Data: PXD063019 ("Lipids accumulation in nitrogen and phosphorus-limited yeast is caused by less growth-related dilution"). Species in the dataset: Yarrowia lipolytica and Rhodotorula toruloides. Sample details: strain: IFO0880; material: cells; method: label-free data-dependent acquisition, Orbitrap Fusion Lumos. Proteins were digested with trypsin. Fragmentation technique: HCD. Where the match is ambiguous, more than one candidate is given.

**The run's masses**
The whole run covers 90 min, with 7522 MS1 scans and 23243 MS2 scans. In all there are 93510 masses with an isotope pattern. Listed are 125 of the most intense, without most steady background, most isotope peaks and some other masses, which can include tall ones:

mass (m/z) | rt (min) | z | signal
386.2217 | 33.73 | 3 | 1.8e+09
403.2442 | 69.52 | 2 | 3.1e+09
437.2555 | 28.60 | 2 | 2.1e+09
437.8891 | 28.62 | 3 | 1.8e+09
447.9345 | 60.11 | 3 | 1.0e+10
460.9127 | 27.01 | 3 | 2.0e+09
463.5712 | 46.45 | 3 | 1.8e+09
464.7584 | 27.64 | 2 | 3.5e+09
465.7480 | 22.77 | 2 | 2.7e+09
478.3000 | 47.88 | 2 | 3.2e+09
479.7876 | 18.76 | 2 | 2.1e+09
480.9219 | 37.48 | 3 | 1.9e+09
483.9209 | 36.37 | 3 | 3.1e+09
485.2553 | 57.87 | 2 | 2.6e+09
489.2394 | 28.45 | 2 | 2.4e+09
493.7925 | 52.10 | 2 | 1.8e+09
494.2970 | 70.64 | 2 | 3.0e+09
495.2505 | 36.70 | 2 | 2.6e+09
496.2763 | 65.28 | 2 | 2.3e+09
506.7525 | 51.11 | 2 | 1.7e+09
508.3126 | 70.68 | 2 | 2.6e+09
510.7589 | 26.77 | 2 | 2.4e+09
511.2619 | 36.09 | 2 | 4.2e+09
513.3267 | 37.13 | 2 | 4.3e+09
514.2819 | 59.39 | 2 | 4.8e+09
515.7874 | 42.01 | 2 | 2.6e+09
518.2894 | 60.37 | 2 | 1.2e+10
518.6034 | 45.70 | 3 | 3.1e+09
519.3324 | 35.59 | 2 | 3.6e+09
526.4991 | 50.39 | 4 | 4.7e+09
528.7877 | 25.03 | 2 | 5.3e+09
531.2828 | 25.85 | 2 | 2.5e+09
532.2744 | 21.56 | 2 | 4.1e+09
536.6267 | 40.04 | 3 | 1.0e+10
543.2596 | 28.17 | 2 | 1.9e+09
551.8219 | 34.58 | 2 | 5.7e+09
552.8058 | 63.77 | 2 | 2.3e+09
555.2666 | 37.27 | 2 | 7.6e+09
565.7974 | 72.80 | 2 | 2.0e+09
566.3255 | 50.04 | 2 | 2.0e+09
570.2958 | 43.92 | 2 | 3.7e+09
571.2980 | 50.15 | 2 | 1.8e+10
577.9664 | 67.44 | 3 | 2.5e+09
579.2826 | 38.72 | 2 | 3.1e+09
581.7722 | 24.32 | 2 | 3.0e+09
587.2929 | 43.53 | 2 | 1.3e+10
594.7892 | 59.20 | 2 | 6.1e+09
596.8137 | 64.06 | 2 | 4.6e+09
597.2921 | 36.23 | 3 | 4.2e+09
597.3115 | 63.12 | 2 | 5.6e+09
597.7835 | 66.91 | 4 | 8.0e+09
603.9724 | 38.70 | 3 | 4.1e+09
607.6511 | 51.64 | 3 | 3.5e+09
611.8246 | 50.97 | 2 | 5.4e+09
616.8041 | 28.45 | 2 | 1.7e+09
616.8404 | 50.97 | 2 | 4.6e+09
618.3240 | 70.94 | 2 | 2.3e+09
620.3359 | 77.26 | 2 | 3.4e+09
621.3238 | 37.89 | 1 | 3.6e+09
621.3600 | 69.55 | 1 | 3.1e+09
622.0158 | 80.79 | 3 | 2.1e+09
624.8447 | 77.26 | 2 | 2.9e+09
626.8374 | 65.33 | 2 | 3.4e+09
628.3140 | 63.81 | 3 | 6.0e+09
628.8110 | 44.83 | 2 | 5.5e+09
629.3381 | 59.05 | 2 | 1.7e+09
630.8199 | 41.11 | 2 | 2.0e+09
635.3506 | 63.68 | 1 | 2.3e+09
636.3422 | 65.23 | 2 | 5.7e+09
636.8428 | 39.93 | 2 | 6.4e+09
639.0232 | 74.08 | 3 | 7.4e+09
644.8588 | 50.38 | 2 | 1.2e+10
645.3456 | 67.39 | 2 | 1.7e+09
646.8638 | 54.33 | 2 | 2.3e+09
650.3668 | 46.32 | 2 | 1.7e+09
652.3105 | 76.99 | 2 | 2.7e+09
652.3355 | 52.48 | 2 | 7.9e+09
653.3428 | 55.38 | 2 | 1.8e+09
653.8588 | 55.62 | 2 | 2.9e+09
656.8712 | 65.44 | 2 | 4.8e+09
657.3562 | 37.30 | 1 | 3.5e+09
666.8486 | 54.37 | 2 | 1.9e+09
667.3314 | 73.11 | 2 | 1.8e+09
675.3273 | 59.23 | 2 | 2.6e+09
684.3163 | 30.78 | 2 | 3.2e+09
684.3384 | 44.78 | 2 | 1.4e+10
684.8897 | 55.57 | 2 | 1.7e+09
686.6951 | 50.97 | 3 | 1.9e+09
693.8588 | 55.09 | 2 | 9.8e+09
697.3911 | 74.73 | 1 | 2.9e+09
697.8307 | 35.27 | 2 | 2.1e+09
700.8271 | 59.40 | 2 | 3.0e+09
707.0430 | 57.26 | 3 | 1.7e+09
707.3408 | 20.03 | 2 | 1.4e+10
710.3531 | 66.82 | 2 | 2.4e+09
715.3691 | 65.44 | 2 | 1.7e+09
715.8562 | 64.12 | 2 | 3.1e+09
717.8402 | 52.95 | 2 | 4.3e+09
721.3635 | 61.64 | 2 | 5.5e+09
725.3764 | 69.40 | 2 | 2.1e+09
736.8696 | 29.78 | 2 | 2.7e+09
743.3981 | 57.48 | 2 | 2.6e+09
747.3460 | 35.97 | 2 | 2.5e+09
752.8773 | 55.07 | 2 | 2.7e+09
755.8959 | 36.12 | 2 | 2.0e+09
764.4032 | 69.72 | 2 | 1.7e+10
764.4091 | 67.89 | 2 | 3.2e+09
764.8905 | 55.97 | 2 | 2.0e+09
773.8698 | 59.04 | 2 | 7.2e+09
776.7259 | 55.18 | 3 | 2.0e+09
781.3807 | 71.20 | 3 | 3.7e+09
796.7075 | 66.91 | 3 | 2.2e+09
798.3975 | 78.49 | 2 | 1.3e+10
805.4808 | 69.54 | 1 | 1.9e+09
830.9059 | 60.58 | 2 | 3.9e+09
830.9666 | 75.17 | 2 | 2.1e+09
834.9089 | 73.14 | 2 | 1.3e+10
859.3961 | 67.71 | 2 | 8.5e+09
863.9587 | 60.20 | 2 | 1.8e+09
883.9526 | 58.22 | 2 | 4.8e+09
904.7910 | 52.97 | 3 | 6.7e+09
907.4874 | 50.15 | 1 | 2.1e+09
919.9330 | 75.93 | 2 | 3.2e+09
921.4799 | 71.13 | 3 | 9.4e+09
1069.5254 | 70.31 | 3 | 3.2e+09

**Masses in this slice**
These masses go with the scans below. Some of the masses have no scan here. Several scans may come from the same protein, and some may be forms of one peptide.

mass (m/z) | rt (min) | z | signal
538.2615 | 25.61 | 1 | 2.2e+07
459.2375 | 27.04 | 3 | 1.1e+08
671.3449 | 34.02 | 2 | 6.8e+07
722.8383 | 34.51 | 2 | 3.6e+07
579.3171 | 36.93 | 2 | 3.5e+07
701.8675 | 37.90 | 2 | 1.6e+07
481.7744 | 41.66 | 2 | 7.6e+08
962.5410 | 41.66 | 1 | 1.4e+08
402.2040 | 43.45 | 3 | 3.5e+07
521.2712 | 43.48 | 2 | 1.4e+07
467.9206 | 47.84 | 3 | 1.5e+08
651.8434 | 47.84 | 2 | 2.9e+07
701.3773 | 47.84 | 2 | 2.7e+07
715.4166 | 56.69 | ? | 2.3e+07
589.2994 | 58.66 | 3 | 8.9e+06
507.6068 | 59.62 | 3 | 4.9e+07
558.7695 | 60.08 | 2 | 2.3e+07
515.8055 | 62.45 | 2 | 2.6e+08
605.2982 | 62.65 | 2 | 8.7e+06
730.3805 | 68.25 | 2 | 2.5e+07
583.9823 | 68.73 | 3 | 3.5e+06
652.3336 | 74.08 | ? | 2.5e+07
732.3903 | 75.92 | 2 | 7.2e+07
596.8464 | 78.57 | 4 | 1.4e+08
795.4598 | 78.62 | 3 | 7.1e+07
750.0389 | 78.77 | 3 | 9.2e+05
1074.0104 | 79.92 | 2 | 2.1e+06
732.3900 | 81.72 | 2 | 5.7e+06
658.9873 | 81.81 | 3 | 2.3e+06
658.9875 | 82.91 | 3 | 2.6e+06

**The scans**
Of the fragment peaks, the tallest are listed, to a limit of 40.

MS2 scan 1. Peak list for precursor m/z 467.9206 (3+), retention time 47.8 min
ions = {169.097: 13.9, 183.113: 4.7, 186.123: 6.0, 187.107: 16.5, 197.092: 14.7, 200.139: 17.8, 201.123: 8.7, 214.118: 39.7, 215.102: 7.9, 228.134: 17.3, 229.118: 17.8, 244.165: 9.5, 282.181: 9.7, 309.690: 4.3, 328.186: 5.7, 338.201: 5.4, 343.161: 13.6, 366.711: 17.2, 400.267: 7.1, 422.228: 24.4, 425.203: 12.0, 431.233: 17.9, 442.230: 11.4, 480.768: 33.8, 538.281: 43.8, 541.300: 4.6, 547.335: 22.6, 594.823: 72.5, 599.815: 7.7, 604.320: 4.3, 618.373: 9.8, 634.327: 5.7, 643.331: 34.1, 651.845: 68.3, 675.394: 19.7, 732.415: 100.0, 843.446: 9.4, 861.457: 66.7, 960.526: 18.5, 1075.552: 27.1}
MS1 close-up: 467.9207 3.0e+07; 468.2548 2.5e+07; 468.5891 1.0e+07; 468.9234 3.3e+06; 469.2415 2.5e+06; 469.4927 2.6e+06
Peptide: VNLDVEGGAFRPK
Confidence: 99%
Other contenders: none
Source protein: histidinol-phosphate transaminase (FGENESH: predicted gene_3.420, A0A0K3CB42)
Fragment matches: a2 = 186.123, internal DV-CO = 187.107, b2-NH3 = 197.092, internal NL-CO = 200.139, internal LD-CO = 201.123, b2 = 214.118, internal DV = 215.102, internal NL = 228.134, internal LD = 229.118, y2 = 244.165, y5^2+ = 309.690, internal LDV = 328.186, y6^2+ = 338.201, internal NLD = 343.161, y7^2+ = 366.711, y3 = 400.267, y8-H2O^2+ = 422.228, b4-NH3 = 425.203, y8^2+ = 431.233, b4 = 442.230, y9^2+ = 480.768, y10^2+ = 538.281, b5 = 541.300, y4 = 547.335, y11^2+ = 594.823, y5 = 618.373, y12-NH3^2+ = 643.331, y12^2+ = 651.845, y6 = 675.394, y7 = 732.415, y8-H2O = 843.446, y8 = 861.457, y9 = 960.526, y10 = 1075.552

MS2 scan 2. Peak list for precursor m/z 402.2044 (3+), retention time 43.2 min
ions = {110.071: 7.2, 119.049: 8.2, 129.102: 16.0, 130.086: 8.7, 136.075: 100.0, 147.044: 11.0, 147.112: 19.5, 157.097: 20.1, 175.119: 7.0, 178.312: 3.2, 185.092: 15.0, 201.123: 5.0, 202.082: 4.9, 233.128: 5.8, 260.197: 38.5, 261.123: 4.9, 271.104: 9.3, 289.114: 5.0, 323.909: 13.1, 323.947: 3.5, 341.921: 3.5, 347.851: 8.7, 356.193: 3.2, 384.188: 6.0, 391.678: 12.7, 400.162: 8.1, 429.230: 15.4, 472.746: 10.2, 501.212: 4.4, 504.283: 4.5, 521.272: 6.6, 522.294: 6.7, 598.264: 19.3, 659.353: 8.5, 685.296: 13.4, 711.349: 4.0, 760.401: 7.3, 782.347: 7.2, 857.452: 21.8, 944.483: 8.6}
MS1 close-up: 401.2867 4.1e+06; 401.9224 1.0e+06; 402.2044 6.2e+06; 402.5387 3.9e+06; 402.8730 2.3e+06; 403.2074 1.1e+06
Peptide: YPSPTHFDIK
Confidence: 99%
Other contenders: none
Source protein: histidinol-phosphate transaminase (FGENESH: predicted gene_3.420, A0A0K3CB42)
Fragment matches: imm(H) = 110.071, y1-H2O = 129.102, y1-NH3 = 130.086, imm(Y) = 136.075, y1 = 147.112, internal PS-CO = 157.097, internal PS = 185.092, a2 = 233.128, y2 = 260.197, b2 = 261.123, y9^3+ = 347.851, internal HFD = 400.162, y7^2+ = 429.230, y8^2+ = 472.746, internal THFD = 501.212, y4-H2O = 504.283, y9^2+ = 521.272, y4 = 522.294, internal PTHFD = 598.264, y5 = 659.353, internal PTHFDI = 711.349, y6 = 760.401, y7 = 857.452, y8 = 944.483

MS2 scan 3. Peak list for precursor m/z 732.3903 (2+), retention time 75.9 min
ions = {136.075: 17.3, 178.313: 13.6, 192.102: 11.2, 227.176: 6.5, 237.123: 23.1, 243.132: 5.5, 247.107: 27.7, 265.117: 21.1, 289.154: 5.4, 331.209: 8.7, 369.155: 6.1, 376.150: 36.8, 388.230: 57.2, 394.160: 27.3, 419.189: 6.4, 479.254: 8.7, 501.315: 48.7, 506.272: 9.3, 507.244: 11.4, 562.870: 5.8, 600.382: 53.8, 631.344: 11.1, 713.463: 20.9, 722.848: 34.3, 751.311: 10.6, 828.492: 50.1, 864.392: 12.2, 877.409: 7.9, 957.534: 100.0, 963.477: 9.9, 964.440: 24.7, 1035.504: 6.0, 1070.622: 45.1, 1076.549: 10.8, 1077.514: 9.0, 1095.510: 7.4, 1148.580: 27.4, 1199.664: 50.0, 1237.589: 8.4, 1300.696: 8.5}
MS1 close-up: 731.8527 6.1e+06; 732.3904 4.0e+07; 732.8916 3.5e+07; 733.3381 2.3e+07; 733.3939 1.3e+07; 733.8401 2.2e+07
Peptide: YTEIEDIVIGGRV
Confidence: 99%
Other contenders: none
Source protein: 2-isopropylmalate synthase (FGENESH: predicted gene_7.356, A0A0K3CHY4)
Fragment matches: imm(Y) = 136.075, a2 = 237.123, internal EI = 243.132, b2-H2O = 247.107, b2 = 265.117, y3 = 331.209, b3-H2O = 376.150, y4 = 388.230, b3 = 394.160, y5 = 501.315, b4 = 507.244, y6 = 600.382, y7 = 713.463, b6 = 751.311, y8 = 828.492, b7 = 864.392, y9 = 957.534, b8 = 963.477, y10 = 1070.622, b9 = 1076.549, y11 = 1199.664, y12 = 1300.696

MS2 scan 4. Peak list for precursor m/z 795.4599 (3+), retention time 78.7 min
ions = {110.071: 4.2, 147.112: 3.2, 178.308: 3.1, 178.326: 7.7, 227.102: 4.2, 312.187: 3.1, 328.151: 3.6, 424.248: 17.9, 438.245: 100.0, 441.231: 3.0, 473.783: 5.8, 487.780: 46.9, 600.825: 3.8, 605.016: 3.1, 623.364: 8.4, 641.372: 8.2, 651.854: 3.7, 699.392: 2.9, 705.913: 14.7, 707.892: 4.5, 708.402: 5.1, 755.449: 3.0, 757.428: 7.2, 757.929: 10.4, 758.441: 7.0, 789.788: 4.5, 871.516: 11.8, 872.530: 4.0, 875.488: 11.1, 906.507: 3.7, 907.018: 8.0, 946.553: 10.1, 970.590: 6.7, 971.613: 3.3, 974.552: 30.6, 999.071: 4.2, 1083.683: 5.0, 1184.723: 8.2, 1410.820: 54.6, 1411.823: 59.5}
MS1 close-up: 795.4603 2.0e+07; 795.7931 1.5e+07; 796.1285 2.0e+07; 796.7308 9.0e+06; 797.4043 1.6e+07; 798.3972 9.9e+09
Peptide: RNIVASPHVPETLVLNALALEK
Confidence: 90%
Other contenders: none
Source protein: Large ribosomal subunit protein mL59 domain-containing protein (FGENESH: predicted gene_1.215, A0A0K3C462)
Fragment matches: imm(H) = 110.071, y1 = 147.112, internal PE = 227.102, b6-H2O^2+ = 312.187, internal PET = 328.151, b8^2+ = 438.245, internal PETL = 441.231, b9^2+ = 487.780, b11^2+ = 600.825, b6-H2O = 623.364, b6 = 641.372, y13^2+ = 705.913, b13^2+ = 707.892, y14^2+ = 755.449, b14^2+ = 757.428, b14^2+ iso1 = 757.929, y7 = 758.441, prec-NH3^3+ = 789.788, y8 = 871.516, b8 = 875.488, b17^2+ = 906.507, y17-H2O^2+ = 907.018, a9 = 946.553, y9 = 970.590, b9 = 974.552, y10 = 1083.683, y11 = 1184.723, y13 = 1410.820, y13 iso1 = 1411.823

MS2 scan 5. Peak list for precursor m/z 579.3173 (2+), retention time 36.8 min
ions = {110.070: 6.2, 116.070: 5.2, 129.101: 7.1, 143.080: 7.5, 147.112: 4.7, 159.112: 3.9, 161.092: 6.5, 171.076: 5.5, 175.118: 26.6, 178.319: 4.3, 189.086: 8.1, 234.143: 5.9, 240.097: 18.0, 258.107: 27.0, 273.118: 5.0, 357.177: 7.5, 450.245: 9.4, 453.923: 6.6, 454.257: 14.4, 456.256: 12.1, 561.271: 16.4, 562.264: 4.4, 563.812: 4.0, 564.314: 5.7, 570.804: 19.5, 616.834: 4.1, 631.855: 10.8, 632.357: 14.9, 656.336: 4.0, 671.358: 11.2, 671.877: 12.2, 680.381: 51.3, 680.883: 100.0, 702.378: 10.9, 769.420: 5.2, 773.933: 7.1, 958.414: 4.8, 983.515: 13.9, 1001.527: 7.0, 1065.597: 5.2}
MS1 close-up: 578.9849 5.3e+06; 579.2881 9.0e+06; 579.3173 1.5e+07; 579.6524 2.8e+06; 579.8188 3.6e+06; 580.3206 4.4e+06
Peptide: RALDEALVDR
Confidence: 85%
Other contenders: none
Source protein: Uncharacterized protein (AAT19DRAFT_16250, A0A2T0A656)
Fragment matches: y1 = 175.118, y2-NH3 = 273.118, b4 = 456.256, prec-NH3^2+ = 570.804, b6 = 656.336, y6 = 702.378, b7 = 769.420, b9 = 983.515, y9 = 1001.527

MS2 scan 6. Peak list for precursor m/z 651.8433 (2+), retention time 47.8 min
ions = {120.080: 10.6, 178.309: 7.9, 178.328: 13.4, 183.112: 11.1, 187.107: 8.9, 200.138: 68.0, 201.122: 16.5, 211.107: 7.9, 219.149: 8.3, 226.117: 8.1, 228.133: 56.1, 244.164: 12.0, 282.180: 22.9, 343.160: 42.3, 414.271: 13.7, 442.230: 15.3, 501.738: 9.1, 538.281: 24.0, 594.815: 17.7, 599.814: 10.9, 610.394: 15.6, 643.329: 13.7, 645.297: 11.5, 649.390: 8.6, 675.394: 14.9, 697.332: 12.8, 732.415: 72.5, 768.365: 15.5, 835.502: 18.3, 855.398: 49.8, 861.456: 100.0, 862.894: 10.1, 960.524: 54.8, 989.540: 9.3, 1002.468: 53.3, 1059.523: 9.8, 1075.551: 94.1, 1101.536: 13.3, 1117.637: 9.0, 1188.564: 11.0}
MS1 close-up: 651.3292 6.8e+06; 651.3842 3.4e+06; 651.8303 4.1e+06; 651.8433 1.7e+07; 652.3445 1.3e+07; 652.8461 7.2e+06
Against scan 1, the neutral mass is about 99.07 Da lighter. The two peak together, so the shorter may have broken off the longer in the ion source. Recurring here: scan 1's y2, y6, y7, y8, y9, y10, y10^2+ and y11^2+. Shifted by that mass: scan 1's b4 to 343.160 (b3 here), b5 to 442.230 (b4 here).
Peptide: NLDVEGGAFRPK
Confidence: 99%
Other contenders: none
Source protein: histidinol-phosphate transaminase (FGENESH: predicted gene_3.420, A0A0K3CB42)
Fragment matches: imm(F) = 120.080, a2 = 200.138, b2-NH3 = 211.107, b2 = 228.133, y2 = 244.164, b3 = 343.160, b4 = 442.230, y10^2+ = 538.281, y11^2+ = 594.815, prec-NH3^2+ = 643.329, y6 = 675.394, y7 = 732.415, y8 = 861.456, y9 = 960.524, b10 = 1059.523, y10 = 1075.551

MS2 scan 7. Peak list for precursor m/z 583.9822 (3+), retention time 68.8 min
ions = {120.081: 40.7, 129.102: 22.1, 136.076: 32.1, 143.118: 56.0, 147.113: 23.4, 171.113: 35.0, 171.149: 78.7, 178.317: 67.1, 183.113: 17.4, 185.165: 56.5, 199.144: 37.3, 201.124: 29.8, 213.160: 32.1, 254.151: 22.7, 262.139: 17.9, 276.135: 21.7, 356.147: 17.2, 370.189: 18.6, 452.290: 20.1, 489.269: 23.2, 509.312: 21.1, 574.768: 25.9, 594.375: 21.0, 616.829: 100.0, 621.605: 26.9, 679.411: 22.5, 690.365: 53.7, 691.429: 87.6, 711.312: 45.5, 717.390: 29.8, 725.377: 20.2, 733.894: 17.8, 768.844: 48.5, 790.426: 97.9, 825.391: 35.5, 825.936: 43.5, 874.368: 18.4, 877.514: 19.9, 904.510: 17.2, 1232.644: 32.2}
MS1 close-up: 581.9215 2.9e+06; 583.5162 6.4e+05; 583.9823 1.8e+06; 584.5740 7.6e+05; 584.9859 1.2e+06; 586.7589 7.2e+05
Peptide: VASLFPEEWPPRPPK
Confidence: 99%
Other contenders: none
Source protein: Uncharacterized protein (AAT19DRAFT_16250, A0A2T0A656)
Fragment matches: imm(F) = 120.081, y1-H2O = 129.102, a2 = 143.118, y1 = 147.113, b2 = 171.113, internal SL-H2O = 183.113, internal SL = 201.124, internal PEE = 356.147, y5 = 594.375, y10^2+ = 616.829, y11^2+ = 690.365, y6 = 691.429, y13^2+ = 790.426, y14^2+ = 825.936, y7 = 877.514, y10 = 1232.644

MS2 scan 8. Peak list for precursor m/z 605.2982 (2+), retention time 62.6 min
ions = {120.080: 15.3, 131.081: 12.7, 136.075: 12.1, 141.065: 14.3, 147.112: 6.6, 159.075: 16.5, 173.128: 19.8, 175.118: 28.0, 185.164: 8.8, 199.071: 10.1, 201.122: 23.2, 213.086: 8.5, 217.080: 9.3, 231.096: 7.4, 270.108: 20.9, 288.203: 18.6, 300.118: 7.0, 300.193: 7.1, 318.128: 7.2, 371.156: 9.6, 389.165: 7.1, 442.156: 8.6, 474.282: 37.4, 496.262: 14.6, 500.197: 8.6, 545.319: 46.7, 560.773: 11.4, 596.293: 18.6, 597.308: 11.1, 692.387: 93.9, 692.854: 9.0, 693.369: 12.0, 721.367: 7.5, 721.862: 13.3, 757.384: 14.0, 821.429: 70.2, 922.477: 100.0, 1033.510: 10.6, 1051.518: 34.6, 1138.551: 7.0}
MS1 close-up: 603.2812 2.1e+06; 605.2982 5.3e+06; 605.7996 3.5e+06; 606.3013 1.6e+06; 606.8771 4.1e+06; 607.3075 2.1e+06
Peptide: ASETEFAWIR
Confidence: 99%
Other contenders: none
Source protein: 2-isopropylmalate synthase (FGENESH: predicted gene_7.356, A0A0K3CHY4)
Fragment matches: imm(F) = 120.080, a2 = 131.081, b2-H2O = 141.065, b2 = 159.075, y1 = 175.118, internal SE-H2O = 199.071, internal ET-H2O = 213.086, internal SE = 217.080, internal ET = 231.096, b3-H2O = 270.108, y2 = 288.203, internal SET-H2O = 300.118, internal SET = 318.128, b4-H2O = 371.156, b4 = 389.165, y3 = 474.282, b5-H2O = 500.197, y4 = 545.319, y9-H2O^2+ = 560.773, prec-H2O^2+ = 596.293, y5 = 692.387, y6 = 821.429, y7 = 922.477, y8-H2O = 1033.510, y8 = 1051.518, y9 = 1138.551

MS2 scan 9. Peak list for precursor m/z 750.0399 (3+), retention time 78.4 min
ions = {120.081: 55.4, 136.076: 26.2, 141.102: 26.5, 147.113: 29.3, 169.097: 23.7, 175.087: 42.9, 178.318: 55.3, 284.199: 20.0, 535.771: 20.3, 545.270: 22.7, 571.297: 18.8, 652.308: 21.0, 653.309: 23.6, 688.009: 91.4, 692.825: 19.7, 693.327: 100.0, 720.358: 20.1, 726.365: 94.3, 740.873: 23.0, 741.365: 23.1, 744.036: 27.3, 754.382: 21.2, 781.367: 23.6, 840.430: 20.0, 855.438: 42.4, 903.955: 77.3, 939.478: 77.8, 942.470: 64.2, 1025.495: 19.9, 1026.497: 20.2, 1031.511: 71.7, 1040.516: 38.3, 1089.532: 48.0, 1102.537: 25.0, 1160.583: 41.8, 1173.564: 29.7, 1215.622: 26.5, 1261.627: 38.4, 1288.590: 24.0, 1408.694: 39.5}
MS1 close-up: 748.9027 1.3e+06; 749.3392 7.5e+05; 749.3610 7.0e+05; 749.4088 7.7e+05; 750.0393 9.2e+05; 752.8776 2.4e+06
Peptide: APW(ox)AGELVFTAFSGSHQDAIK
Confidence: 90%
Other contenders: none
Source protein: 2-isopropylmalate synthase (FGENESH: predicted gene_7.356, A0A0K3CHY4)
Fragment matches: imm(F) = 120.081, a2 = 141.102, y1 = 147.113, b2 = 169.097, y10^2+ = 545.270, y20^3+ = 726.365, b7 = 741.365, prec-H2O^3+ = 744.036, y14^2+ = 754.382, b8 = 840.430, y8 = 855.438, y17^2+ = 903.955, y18^2+ = 939.478, y9 = 942.470, y19-H2O^2+ = 1031.511, y19^2+ = 1040.516, y10 = 1089.532, y11 = 1160.583, y12 = 1261.627, y13 = 1408.694

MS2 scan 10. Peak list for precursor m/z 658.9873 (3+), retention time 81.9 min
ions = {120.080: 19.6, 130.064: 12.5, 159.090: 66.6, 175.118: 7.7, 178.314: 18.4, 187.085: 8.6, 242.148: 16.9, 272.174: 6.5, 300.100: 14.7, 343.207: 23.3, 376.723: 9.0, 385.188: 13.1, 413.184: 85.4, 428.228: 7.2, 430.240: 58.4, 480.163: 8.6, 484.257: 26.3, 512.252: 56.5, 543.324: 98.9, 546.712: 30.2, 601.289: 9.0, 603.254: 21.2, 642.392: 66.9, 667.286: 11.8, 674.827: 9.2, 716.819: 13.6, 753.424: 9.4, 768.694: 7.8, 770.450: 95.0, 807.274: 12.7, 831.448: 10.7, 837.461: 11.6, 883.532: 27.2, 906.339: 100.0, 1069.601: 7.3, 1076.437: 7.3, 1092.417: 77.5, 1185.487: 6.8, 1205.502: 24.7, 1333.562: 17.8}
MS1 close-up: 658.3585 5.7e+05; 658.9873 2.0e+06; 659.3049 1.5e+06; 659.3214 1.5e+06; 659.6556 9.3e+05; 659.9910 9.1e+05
Peptide: NHC(nem)PDDVWLQVLSPAR
Confidence: 99%
Other contenders: none
Source protein: 2-isopropylmalate synthase (FGENESH: predicted gene_7.356, A0A0K3CHY4)
Fragment matches: imm(W) = 159.090, y1 = 175.118, internal LQ = 242.148, y3 = 343.207, y7-H2O^2+ = 376.723, internal WLQ = 428.228, y4 = 430.240, b3 = 480.163, y5 = 543.324, b8^2+ = 546.712, b9^2+ = 603.254, y6 = 642.392, b10^2+ = 667.286, b11^2+ = 716.819, y7-NH3 = 753.424, y7 = 770.450, b6 = 807.274, y8 = 883.532, b7 = 906.339, b8 = 1092.417, b9 = 1205.502, b10 = 1333.562

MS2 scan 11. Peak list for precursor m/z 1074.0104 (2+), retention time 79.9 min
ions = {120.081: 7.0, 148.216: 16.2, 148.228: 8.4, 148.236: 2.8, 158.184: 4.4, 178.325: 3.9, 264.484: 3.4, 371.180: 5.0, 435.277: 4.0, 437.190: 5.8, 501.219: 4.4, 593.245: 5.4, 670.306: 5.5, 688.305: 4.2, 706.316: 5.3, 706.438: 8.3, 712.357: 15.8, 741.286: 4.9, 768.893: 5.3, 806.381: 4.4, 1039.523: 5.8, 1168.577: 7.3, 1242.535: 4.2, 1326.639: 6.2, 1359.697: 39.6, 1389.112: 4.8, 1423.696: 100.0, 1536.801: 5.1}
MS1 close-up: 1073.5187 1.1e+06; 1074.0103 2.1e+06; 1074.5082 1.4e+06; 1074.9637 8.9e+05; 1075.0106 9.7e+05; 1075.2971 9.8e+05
Peptide: GMFTSSLPGTEAM(ox)DGTIFIR
Confidence: 90%
Other contenders: none
Source protein: Uncharacterized protein (AAT19DRAFT_16250, A0A2T0A656)
Fragment matches: imm(F) = 120.081, y3 = 435.277, b4 = 437.190, b6-H2O = 593.245, b7-H2O = 706.316, y6 = 706.438, y13^2+ = 712.357, y14^2+ = 768.893, y9 = 1039.523, y10 = 1168.577, y12 = 1326.639, y13-CH4SO = 1359.697, y13 = 1423.696, y14 = 1536.801

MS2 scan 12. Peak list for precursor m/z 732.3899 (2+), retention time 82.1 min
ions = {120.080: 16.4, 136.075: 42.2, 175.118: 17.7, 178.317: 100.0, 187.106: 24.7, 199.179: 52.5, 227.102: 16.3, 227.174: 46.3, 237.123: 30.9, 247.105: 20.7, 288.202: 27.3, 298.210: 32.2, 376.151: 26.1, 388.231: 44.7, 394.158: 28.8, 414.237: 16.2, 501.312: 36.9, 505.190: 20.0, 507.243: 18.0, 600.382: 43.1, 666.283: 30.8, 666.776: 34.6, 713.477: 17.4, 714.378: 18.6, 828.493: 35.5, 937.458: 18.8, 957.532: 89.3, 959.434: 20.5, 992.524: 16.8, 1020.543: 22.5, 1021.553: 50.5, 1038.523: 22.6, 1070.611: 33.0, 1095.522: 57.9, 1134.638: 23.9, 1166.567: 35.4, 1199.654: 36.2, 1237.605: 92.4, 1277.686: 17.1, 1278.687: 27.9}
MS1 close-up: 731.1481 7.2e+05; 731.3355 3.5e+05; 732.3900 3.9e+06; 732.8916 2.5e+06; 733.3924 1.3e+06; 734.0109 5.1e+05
The same precursor as scan 3, but 6 min later. The peaks in common include that scan's y4, y5, y6, y7, y8, y9, y10 and y11.
Peptide: YTEIEDIVIGGRV
Confidence: 99%
Other contenders: none
Source protein: 2-isopropylmalate synthase (FGENESH: predicted gene_7.356, A0A0K3CHY4)
Fragment matches: imm(Y) = 136.075, a2 = 237.123, b2-H2O = 247.105, b3-H2O = 376.151, y4 = 388.231, b3 = 394.158, y5 = 501.312, b4 = 507.243, y6 = 600.382, y7 = 713.477, y8 = 828.493, y9 = 957.532, y10 = 1070.611, y11 = 1199.654

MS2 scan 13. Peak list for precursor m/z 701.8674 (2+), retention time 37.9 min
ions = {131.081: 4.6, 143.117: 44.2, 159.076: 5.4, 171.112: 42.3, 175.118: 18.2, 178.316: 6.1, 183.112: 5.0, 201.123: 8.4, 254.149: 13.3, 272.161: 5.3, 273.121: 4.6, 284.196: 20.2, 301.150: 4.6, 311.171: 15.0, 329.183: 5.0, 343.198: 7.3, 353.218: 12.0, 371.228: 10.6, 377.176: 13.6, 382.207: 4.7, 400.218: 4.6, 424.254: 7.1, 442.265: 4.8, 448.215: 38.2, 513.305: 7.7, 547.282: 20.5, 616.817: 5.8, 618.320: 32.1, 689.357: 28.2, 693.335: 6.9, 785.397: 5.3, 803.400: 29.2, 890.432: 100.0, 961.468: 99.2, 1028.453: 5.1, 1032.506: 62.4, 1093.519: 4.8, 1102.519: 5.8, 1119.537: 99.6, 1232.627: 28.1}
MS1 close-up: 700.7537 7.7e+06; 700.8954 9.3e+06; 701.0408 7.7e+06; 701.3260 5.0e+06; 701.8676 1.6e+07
Peptide: AVLSAASNAAVASDR
Confidence: 99%
Other contenders: none
Source protein: 2-isopropylmalate synthase (FGENESH: predicted gene_7.356, A0A0K3CHY4)
Fragment matches: internal SA-CO = 131.081, a2 = 143.117, internal SA = 159.076, b2 = 171.112, y1 = 175.118, internal LS-H2O = 183.112, internal LS = 201.123, internal LSA-H2O = 254.149, internal LSA = 272.161, y2-NH3 = 273.121, b3 = 284.196, internal AVAS = 329.183, internal LSAA = 343.198, b4-H2O = 353.218, b4 = 371.228, y3 = 377.176, b5-H2O = 424.254, b5 = 442.265, y4 = 448.215, b6 = 513.305, y5 = 547.282, y13^2+ = 616.817, y6 = 618.320, y7 = 689.357, y8 = 803.400, y9 = 890.432, y10 = 961.468, y11 = 1032.506, y12-NH3 = 1102.519, y12 = 1119.537, y13 = 1232.627

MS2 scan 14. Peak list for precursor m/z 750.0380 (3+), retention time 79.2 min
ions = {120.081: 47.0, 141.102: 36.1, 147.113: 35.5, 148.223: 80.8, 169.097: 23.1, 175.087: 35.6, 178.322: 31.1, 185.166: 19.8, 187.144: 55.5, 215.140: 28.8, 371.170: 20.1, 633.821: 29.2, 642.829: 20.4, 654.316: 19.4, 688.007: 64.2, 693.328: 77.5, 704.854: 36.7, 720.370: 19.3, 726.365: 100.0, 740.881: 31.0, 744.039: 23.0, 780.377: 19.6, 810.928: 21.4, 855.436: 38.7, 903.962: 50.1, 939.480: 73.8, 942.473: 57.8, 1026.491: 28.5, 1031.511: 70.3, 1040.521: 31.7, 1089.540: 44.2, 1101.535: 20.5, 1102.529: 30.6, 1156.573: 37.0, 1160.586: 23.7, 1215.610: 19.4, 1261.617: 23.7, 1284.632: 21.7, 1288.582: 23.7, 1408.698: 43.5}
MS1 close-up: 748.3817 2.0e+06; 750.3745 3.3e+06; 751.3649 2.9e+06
Same precursor as scan 9. Recurring here: that scan's y10, y11, y12, y13, y17^2+, y18^2+, y19^2+ and y20^3+.
Peptide: APW(ox)AGELVFTAFSGSHQDAIK
Confidence: 90%
Other contenders: none
Source protein: 2-isopropylmalate synthase (FGENESH: predicted gene_7.356, A0A0K3CHY4)
Fragment matches: imm(F) = 120.081, a2 = 141.102, y1 = 147.113, b2 = 169.097, b3 = 371.170, y13^2+ = 704.854, y20^3+ = 726.365, prec-H2O^3+ = 744.039, y15^2+ = 810.928, y8 = 855.436, y17^2+ = 903.962, y18^2+ = 939.480, y9 = 942.473, y19-H2O^2+ = 1031.511, y19^2+ = 1040.521, y10 = 1089.540, y11 = 1160.586, y12 = 1261.617, y13 = 1408.698

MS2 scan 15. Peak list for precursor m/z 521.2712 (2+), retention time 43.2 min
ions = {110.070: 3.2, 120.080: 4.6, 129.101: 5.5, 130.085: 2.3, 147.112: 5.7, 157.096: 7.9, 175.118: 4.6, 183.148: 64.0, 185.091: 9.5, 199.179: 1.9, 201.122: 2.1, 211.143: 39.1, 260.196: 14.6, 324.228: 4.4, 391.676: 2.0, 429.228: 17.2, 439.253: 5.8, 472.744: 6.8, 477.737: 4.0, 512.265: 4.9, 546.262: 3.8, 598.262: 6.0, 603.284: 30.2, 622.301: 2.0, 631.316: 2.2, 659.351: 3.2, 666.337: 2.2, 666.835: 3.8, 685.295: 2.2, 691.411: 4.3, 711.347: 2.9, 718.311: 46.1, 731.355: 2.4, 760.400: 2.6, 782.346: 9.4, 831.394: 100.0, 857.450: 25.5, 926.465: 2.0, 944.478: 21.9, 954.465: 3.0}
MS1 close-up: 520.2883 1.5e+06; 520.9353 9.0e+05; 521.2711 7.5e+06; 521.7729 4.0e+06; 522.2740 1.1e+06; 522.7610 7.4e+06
Against scan 2, the neutral mass is about 163.06 Da lighter. Shared peaks include scan 2's y1, y2, y5, y6, y7, y7^2+, y8 and y8^2+.
Peptide: PSPTHFDIK
Confidence: 99%
Other contenders: none
Source protein: histidinol-phosphate transaminase (FGENESH: predicted gene_3.420, A0A0K3CB42)
Fragment matches: imm(H) = 110.070, imm(F) = 120.080, y1-H2O = 129.101, y1-NH3 = 130.085, y1 = 147.112, a2 = 157.096, b2 = 185.091, y2 = 260.196, b7^2+ = 391.676, y7^2+ = 429.228, y8^2+ = 472.744, prec-H2O^2+ = 512.265, internal PTHFD = 598.262, y5 = 659.351, internal PTHFDI = 711.347, y6 = 760.400, b7 = 782.346, y7 = 857.450, y8-H2O = 926.465, y8 = 944.478

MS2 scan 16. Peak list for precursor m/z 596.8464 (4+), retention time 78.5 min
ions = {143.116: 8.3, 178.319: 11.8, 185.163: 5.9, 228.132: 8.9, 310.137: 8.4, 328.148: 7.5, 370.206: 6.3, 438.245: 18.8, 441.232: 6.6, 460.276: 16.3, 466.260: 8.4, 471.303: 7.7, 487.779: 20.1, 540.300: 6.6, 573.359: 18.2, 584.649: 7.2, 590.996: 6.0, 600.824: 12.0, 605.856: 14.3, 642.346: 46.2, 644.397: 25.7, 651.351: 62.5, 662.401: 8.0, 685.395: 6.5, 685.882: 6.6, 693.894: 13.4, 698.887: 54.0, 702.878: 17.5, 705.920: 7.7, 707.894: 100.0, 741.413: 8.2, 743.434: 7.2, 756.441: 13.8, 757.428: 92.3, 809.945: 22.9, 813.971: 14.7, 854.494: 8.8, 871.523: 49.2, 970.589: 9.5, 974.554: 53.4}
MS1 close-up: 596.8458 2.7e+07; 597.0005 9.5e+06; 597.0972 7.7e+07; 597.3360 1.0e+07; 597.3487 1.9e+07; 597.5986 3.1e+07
Same neutral mass as scan 4, in a different charge state and at about the same time. Recurring here: that scan's b9, b9^2+, b11^2+, b13^2+, b14^2+, y8, y9 and y13^2+.
Peptide: RNIVASPHVPETLVLNALALEK
Confidence: 99%
Other contenders: none
Source protein: Large ribosomal subunit protein mL59 domain-containing protein (FGENESH: predicted gene_1.215, A0A0K3C462)
Fragment matches: internal NI = 228.132, internal PET-H2O = 310.137, internal PET = 328.148, internal NALA = 370.206, b8^2+ = 438.245, internal PETL = 441.232, y4 = 460.276, b9^2+ = 487.779, internal PETLV = 540.300, y5 = 573.359, b11^2+ = 600.824, b12-H2O^2+ = 642.346, y6 = 644.397, b12^2+ = 651.351, b13-H2O^2+ = 698.887, y13^2+ = 705.920, b13^2+ = 707.894, y7-NH3 = 741.413, b14^2+ = 757.428, b15^2+ = 813.971, y8-NH3 = 854.494, y8 = 871.523, y9 = 970.589, b9 = 974.554

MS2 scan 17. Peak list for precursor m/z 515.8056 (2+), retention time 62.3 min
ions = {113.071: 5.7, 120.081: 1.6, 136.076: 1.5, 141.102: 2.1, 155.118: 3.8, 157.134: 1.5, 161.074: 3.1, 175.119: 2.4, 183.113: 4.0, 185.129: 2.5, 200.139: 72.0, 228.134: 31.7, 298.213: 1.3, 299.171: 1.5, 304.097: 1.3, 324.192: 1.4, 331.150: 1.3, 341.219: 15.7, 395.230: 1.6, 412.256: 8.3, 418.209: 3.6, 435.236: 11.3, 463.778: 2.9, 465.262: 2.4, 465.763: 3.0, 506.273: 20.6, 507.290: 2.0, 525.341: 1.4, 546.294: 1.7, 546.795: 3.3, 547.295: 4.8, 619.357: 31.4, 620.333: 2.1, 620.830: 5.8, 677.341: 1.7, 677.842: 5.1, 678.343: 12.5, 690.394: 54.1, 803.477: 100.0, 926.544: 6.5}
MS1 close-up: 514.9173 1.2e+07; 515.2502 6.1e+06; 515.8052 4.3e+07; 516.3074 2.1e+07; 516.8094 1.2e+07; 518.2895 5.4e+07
Peptide: NILALAPYR
Confidence: 65%
Other contenders: NIIALAPYR [35%]
Mass alone cannot separate the I and L versions.
Source protein: histidinol-phosphate transaminase (FGENESH: predicted gene_3.420, A0A0K3CB42)
Fragment matches for the first candidate: imm(Y) = 136.076, internal LA-CO = 157.134, y1 = 175.119, internal LA = 185.129, a2 = 200.139, b2 = 228.134, internal ILA = 298.213, b3-NH3 = 324.192, b3 = 341.219, b4-NH3 = 395.230, b4 = 412.256, y3-NH3 = 418.209, y3 = 435.236, y4 = 506.273, prec-NH3^2+ = 507.290, b5 = 525.341, y5 = 619.357, y6 = 690.394, y7 = 803.477

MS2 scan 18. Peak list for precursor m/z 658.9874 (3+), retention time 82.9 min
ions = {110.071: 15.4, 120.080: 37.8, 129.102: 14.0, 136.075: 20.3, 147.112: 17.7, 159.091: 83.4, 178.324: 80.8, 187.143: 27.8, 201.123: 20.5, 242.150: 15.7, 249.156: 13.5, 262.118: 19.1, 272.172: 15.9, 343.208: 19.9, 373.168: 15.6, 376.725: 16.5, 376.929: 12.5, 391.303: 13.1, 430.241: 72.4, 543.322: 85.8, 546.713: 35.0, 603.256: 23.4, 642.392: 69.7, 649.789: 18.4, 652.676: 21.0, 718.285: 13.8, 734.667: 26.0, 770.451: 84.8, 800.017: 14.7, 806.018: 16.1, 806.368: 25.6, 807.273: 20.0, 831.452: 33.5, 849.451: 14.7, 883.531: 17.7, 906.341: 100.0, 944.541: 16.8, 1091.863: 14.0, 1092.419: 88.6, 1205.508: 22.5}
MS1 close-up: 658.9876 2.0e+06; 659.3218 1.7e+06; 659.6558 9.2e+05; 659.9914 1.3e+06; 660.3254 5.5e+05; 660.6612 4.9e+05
Same precursor as scan 10. Shared peaks include scan 10's b9, b9^2+, y3, y4, y5, y6, y7 and y8.
Peptide: NHC(nem)PDDVWLQVLSPAR
Confidence: 99%
Other contenders: none
Source protein: 2-isopropylmalate synthase (FGENESH: predicted gene_7.356, A0A0K3CHY4)
Fragment matches: imm(H) = 110.071, imm(W) = 159.091, internal LS = 201.123, internal LQ = 242.150, y3 = 343.208, y7-H2O^2+ = 376.725, y4 = 430.241, y5 = 543.322, b8^2+ = 546.713, b9^2+ = 603.256, y6 = 642.392, y7 = 770.451, b6 = 807.273, y8 = 883.531, b7 = 906.341, b8 = 1092.419, b9 = 1205.508

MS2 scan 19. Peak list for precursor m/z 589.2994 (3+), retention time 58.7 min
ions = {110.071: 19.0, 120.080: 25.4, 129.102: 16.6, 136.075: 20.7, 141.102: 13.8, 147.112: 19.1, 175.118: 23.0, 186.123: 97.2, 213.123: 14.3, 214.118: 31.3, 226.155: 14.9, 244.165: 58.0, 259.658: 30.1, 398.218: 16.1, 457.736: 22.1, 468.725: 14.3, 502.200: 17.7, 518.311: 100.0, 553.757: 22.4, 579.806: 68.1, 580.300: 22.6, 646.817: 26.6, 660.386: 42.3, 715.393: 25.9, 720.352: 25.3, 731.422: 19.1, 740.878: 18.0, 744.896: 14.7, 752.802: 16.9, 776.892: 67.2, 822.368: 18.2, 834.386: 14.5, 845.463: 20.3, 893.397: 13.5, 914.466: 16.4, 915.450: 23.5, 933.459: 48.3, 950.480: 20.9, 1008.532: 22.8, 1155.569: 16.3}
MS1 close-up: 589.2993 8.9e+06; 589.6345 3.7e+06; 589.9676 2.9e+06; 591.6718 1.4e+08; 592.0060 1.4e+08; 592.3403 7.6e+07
Peptide: NVIFHM(ox)YNAAAPVFR
Confidence: 99%
Other contenders: none
Source protein: 2-isopropylmalate synthase (FGENESH: predicted gene_7.356, A0A0K3CHY4)
Fragment matches: imm(H) = 110.071, imm(F) = 120.080, imm(Y) = 136.075, y1 = 175.118, a2 = 186.123, b2 = 214.118, y4^2+ = 259.658, internal IFH = 398.218, y4 = 518.311, b9^2+ = 553.757, y11^2+ = 646.817, y6 = 660.386, y12^2+ = 720.352, y7 = 731.422, y13-CH4SO^2+ = 744.896, y13^2+ = 776.892, y8 = 845.463, y9 = 1008.532, y10 = 1155.569

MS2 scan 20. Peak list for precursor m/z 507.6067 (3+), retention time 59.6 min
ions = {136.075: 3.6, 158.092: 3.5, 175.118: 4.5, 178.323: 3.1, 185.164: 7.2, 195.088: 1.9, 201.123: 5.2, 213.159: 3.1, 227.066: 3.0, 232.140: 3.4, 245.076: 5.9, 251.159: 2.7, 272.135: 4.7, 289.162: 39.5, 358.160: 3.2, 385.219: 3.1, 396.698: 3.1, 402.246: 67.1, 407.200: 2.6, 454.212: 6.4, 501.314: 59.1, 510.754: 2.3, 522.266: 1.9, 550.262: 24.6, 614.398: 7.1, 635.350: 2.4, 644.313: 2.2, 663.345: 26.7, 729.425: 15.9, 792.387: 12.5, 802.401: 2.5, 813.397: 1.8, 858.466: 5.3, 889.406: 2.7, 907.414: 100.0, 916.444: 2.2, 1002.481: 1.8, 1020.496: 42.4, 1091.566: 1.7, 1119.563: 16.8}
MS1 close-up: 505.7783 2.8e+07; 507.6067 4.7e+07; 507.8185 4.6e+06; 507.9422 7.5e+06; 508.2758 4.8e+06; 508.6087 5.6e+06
Peptide: RYTEIEDIVIGGR
Confidence: 99%
Other contenders: none
Source protein: 2-isopropylmalate synthase (FGENESH: predicted gene_7.356, A0A0K3CHY4)
Fragment matches: imm(Y) = 136.075, y1-NH3 = 158.092, y1 = 175.118, internal IV-CO = 185.164, internal IV = 213.159, internal ED-H2O = 227.066, y2 = 232.140, internal ED = 245.076, y5^2+ = 251.159, y3-NH3 = 272.135, y3 = 289.162, internal IED = 358.160, y4-NH3 = 385.219, b6^2+ = 396.698, y4 = 402.246, b7^2+ = 454.212, y5 = 501.314, b8^2+ = 510.754, a4 = 522.266, b4 = 550.262, y6 = 614.398, a5 = 635.350, b5 = 663.345, y7 = 729.425, b6 = 792.387, y8 = 858.466, b7-H2O = 889.406, b7 = 907.414, b8-H2O = 1002.481, b8 = 1020.496, a9 = 1091.566, b9 = 1119.563

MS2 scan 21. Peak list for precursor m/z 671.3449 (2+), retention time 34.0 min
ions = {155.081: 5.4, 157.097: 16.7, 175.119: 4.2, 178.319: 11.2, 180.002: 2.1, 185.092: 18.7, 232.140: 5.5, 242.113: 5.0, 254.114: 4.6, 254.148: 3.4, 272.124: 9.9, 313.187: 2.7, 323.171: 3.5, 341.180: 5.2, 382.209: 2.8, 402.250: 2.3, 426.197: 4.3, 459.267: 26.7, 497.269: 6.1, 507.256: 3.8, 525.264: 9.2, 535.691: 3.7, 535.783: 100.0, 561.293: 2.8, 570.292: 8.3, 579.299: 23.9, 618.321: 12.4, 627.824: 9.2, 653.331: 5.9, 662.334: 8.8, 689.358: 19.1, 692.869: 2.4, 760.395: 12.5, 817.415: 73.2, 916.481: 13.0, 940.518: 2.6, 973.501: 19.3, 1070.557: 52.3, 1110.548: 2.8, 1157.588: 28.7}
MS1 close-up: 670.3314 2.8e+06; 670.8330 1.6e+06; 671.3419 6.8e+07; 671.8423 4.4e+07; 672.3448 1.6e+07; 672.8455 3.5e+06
Peptide: SPSPGVGAAGSIEGR
Confidence: 90%
Other contenders: none
Source protein: Uncharacterized protein (AAT19DRAFT_16250, A0A2T0A656)
Fragment matches: internal PG = 155.081, a2 = 157.097, y1 = 175.119, b2 = 185.092, y2 = 232.140, internal SPG = 242.113, b3-H2O = 254.114, internal PGV = 254.148, b3 = 272.124, internal SPGV = 341.180, internal PGVGA = 382.209, b5 = 426.197, a6 = 497.269, b6-H2O = 507.256, b6 = 525.264, y12^2+ = 535.783, y5 = 561.293, y13-H2O^2+ = 570.292, y13^2+ = 579.299, y6 = 618.321, y14^2+ = 627.824, b8 = 653.331, prec-H2O^2+ = 662.334, y7 = 689.358, y8 = 760.395, y9 = 817.415, y10 = 916.481, y11 = 973.501, y12 = 1070.557, b13 = 1110.548, y13 = 1157.588

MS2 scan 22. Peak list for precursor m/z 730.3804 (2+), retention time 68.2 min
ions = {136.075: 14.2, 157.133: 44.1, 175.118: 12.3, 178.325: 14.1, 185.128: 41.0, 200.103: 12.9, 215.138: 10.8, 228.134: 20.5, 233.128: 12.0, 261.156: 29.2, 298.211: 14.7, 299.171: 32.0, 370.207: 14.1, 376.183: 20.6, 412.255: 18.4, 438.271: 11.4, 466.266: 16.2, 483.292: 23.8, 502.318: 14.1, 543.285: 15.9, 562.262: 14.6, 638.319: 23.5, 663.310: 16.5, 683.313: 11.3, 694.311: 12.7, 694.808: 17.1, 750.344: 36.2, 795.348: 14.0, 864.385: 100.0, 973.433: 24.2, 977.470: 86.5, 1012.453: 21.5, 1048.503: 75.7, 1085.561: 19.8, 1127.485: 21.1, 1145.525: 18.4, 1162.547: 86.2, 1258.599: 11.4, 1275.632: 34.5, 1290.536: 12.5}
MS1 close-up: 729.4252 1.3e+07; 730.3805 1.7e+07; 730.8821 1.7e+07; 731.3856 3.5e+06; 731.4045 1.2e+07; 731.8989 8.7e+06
Peptide: ALLNALNSTWDGGK
Confidence: 99%
Other contenders: none
Source protein: 2-isopropylmalate synthase (FGENESH: predicted gene_7.356, A0A0K3CHY4)
Fragment matches: a2 = 157.133, b2 = 185.128, internal LN = 228.134, y3 = 261.156, b3 = 298.211, internal LNA = 299.171, y4 = 376.183, b4 = 412.255, b5-NH3 = 466.266, b5 = 483.292, y5 = 562.262, y12^2+ = 638.319, y6 = 663.310, y7 = 750.344, y8 = 864.385, y9 = 977.470, y10 = 1048.503, y11-NH3 = 1145.525, y11 = 1162.547, y12-NH3 = 1258.599, y12 = 1275.632

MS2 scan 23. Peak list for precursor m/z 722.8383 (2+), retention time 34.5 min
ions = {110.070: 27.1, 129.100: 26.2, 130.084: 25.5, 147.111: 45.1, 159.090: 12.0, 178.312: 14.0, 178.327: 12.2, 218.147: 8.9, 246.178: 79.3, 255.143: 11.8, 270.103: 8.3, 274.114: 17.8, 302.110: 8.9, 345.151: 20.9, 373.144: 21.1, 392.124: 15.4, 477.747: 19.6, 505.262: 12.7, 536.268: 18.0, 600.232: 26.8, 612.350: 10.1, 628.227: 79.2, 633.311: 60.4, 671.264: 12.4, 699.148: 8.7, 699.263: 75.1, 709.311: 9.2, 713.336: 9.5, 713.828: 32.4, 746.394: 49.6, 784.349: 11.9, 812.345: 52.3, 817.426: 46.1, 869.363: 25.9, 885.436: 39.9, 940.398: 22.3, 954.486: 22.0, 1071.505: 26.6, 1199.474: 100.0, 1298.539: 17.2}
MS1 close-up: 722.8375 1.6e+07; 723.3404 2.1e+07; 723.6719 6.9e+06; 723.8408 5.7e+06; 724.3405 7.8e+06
Peptide: (pyro)-EYSEHAIGAGSDVK
Confidence: 70%
Other contenders: none
Source protein: 2-isopropylmalate synthase (FGENESH: predicted gene_7.356, A0A0K3CHY4), if the peptide is right
Fragment matches: imm(H) = 110.070, y1-H2O = 129.100, y1-NH3 = 130.084, y1 = 147.111, y2 = 246.178, y10^2+ = 477.747, a5 = 600.232, b5 = 628.227, y7 = 633.311, a6 = 671.264, b6 = 699.263, prec-H2O^2+ = 713.828, y8 = 746.394, a7 = 784.349, b7 = 812.345, y9 = 817.426, b8 = 869.363, b9 = 940.398, y10 = 954.486, b12 = 1199.474, b13 = 1298.539

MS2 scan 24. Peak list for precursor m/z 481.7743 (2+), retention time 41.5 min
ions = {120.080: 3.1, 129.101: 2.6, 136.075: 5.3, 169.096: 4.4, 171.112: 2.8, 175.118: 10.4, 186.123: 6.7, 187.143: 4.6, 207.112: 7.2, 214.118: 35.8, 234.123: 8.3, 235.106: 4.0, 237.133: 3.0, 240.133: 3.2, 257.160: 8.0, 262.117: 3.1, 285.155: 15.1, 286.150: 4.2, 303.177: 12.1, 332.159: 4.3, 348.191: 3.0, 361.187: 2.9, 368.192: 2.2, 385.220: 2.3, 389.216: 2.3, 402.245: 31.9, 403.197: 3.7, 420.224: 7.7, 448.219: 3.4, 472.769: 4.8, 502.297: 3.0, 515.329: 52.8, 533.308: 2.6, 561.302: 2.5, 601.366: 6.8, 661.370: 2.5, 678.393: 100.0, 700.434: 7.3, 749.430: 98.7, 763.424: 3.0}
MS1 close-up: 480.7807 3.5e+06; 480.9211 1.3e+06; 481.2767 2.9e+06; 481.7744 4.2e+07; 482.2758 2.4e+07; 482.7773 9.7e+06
Peptide: GGVAYLVQR
Confidence: 99%
Other contenders: none
Source protein: 2-isopropylmalate synthase (FGENESH: predicted gene_7.356, A0A0K3CHY4)
Fragment matches: imm(Y) = 136.075, internal VA = 171.112, y1 = 175.118, a3 = 186.123, internal AY-CO = 207.112, b3 = 214.118, internal AY = 235.106, a4 = 257.160, b4 = 285.155, y2-NH3 = 286.150, y2 = 303.177, internal AYL = 348.191, y3-NH3 = 385.220, y3 = 402.245, a5 = 420.224, b5 = 448.219, prec-H2O^2+ = 472.769, y4 = 515.329, a6 = 533.308, b6 = 561.302, y5-NH3 = 661.370, y5 = 678.393, y6 = 749.430

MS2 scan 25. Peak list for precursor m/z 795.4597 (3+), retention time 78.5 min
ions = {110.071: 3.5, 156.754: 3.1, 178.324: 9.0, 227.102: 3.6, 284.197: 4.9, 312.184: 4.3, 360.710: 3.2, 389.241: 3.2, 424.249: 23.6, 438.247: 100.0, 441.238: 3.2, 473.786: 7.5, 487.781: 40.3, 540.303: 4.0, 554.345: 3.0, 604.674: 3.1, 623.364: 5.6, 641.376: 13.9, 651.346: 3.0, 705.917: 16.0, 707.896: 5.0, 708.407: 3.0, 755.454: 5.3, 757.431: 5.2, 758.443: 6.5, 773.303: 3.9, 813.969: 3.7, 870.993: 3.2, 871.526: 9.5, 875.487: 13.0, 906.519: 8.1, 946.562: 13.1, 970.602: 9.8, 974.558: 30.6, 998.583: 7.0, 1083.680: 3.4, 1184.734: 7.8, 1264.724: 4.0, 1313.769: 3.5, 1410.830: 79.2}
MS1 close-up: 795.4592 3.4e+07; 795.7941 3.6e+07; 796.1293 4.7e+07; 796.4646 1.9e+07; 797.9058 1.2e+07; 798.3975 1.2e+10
The same precursor as scan 4 and at about the same time. Recurring here: scan 4's y7, y8, y9, y10, y11, y13, y13^2+ and y14^2+.
Peptide: RNIVASPHVPETLVLNALALEK
Confidence: 99%
Other contenders: none
Source protein: Large ribosomal subunit protein mL59 domain-containing protein (FGENESH: predicted gene_1.215, A0A0K3C462)
Fragment matches: imm(H) = 110.071, internal PE = 227.102, internal IVA = 284.197, b6-H2O^2+ = 312.184, b7-H2O^2+ = 360.710, y3 = 389.241, b8^2+ = 438.247, internal PETL = 441.238, b9^2+ = 487.781, internal PETLV = 540.303, b5 = 554.345, b6-H2O = 623.364, b6 = 641.376, b12^2+ = 651.346, y13^2+ = 705.917, b13^2+ = 707.896, y14^2+ = 755.454, b14^2+ = 757.431, y7 = 758.443, b15^2+ = 813.969, b16^2+ = 870.993, y8 = 871.526, b8 = 875.487, b17^2+ = 906.519, a9 = 946.562, y9 = 970.602, b9 = 974.558, b19^2+ = 998.583, y10 = 1083.680, y11 = 1184.734, y12 = 1313.769, y13 = 1410.830

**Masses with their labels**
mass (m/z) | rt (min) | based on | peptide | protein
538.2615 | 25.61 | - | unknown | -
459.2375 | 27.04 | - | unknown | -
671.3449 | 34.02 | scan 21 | SPSPGVGAAGSIEGR | Uncharacterized protein (A0A2T0A656)
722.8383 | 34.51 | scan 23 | (pyro)-EYSEHAIGAGSDVK (uncertain) | 2-isopropylmalate synthase (A0A0K3CHY4), if the peptide is right
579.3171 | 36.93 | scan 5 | RALDEALVDR | Uncharacterized protein (A0A2T0A656)
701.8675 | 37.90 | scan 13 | AVLSAASNAAVASDR | 2-isopropylmalate synthase (A0A0K3CHY4)
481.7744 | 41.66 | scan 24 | GGVAYLVQR | 2-isopropylmalate synthase (A0A0K3CHY4)
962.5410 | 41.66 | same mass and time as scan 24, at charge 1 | GGVAYLVQR | 2-isopropylmalate synthase (A0A0K3CHY4)
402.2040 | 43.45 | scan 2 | YPSPTHFDIK | histidinol-phosphate transaminase (A0A0K3CB42)
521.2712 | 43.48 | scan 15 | PSPTHFDIK | histidinol-phosphate transaminase (A0A0K3CB42)
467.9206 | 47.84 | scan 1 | VNLDVEGGAFRPK | histidinol-phosphate transaminase (A0A0K3CB42)
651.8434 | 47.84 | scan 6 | NLDVEGGAFRPK | histidinol-phosphate transaminase (A0A0K3CB42)
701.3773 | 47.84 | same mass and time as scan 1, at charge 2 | VNLDVEGGAFRPK | histidinol-phosphate transaminase (A0A0K3CB42)
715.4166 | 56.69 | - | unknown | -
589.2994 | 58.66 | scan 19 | NVIFHM(ox)YNAAAPVFR | 2-isopropylmalate synthase (A0A0K3CHY4)
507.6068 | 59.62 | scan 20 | RYTEIEDIVIGGR | 2-isopropylmalate synthase (A0A0K3CHY4)
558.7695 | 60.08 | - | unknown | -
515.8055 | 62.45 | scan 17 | NILALAPYR (I or L uncertain) | histidinol-phosphate transaminase (A0A0K3CB42)
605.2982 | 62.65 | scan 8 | ASETEFAWIR | 2-isopropylmalate synthase (A0A0K3CHY4)
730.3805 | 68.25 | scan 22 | ALLNALNSTWDGGK | 2-isopropylmalate synthase (A0A0K3CHY4)
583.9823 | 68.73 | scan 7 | VASLFPEEWPPRPPK | Uncharacterized protein (A0A2T0A656)
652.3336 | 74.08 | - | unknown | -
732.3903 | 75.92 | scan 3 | YTEIEDIVIGGRV | 2-isopropylmalate synthase (A0A0K3CHY4)
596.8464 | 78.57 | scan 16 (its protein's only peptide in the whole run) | RNIVASPHVPETLVLNALALEK | Large ribosomal subunit protein mL59 domain-containing protein (A0A0K3C462) (rests on one peptide)
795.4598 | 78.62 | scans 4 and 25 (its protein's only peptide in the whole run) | RNIVASPHVPETLVLNALALEK | Large ribosomal subunit protein mL59 domain-containing protein (A0A0K3C462) (rests on one peptide)
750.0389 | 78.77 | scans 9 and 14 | APW(ox)AGELVFTAFSGSHQDAIK | 2-isopropylmalate synthase (A0A0K3CHY4)
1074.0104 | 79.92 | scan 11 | GMFTSSLPGTEAM(ox)DGTIFIR | Uncharacterized protein (A0A2T0A656)
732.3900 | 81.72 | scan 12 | YTEIEDIVIGGRV | 2-isopropylmalate synthase (A0A0K3CHY4)
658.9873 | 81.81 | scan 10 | NHC(nem)PDDVWLQVLSPAR | 2-isopropylmalate synthase (A0A0K3CHY4)
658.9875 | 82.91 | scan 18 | NHC(nem)PDDVWLQVLSPAR | 2-isopropylmalate synthase (A0A0K3CHY4)

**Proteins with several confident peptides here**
- Scans 1, 2, 6, 15 and 17: 5 peptides of histidinol-phosphate transaminase (FGENESH: predicted gene_3.420, A0A0K3CB42). These scans cover residues 21-29, 77-86 and 150-162 of its 403 residues.
- Scans 3, 8, 9, 10, 12, 13, 14, 18, 19, 20, 22 and 24: 9 peptides of 2-isopropylmalate synthase (FGENESH: predicted gene_7.356, A0A0K3CHY4). These scans cover residues 103-112, 118-133, 149-163, 358-378, 421-429, 521-534 and 586-614 of its 614 residues. Scan 23 may belong here too.
- Scans 5, 7, 11 and 21: 4 peptides of Uncharacterized protein (AAT19DRAFT_16250, A0A2T0A656). These scans cover residues 259-273, 542-551, 658-677 and 808-822 of its 851 residues.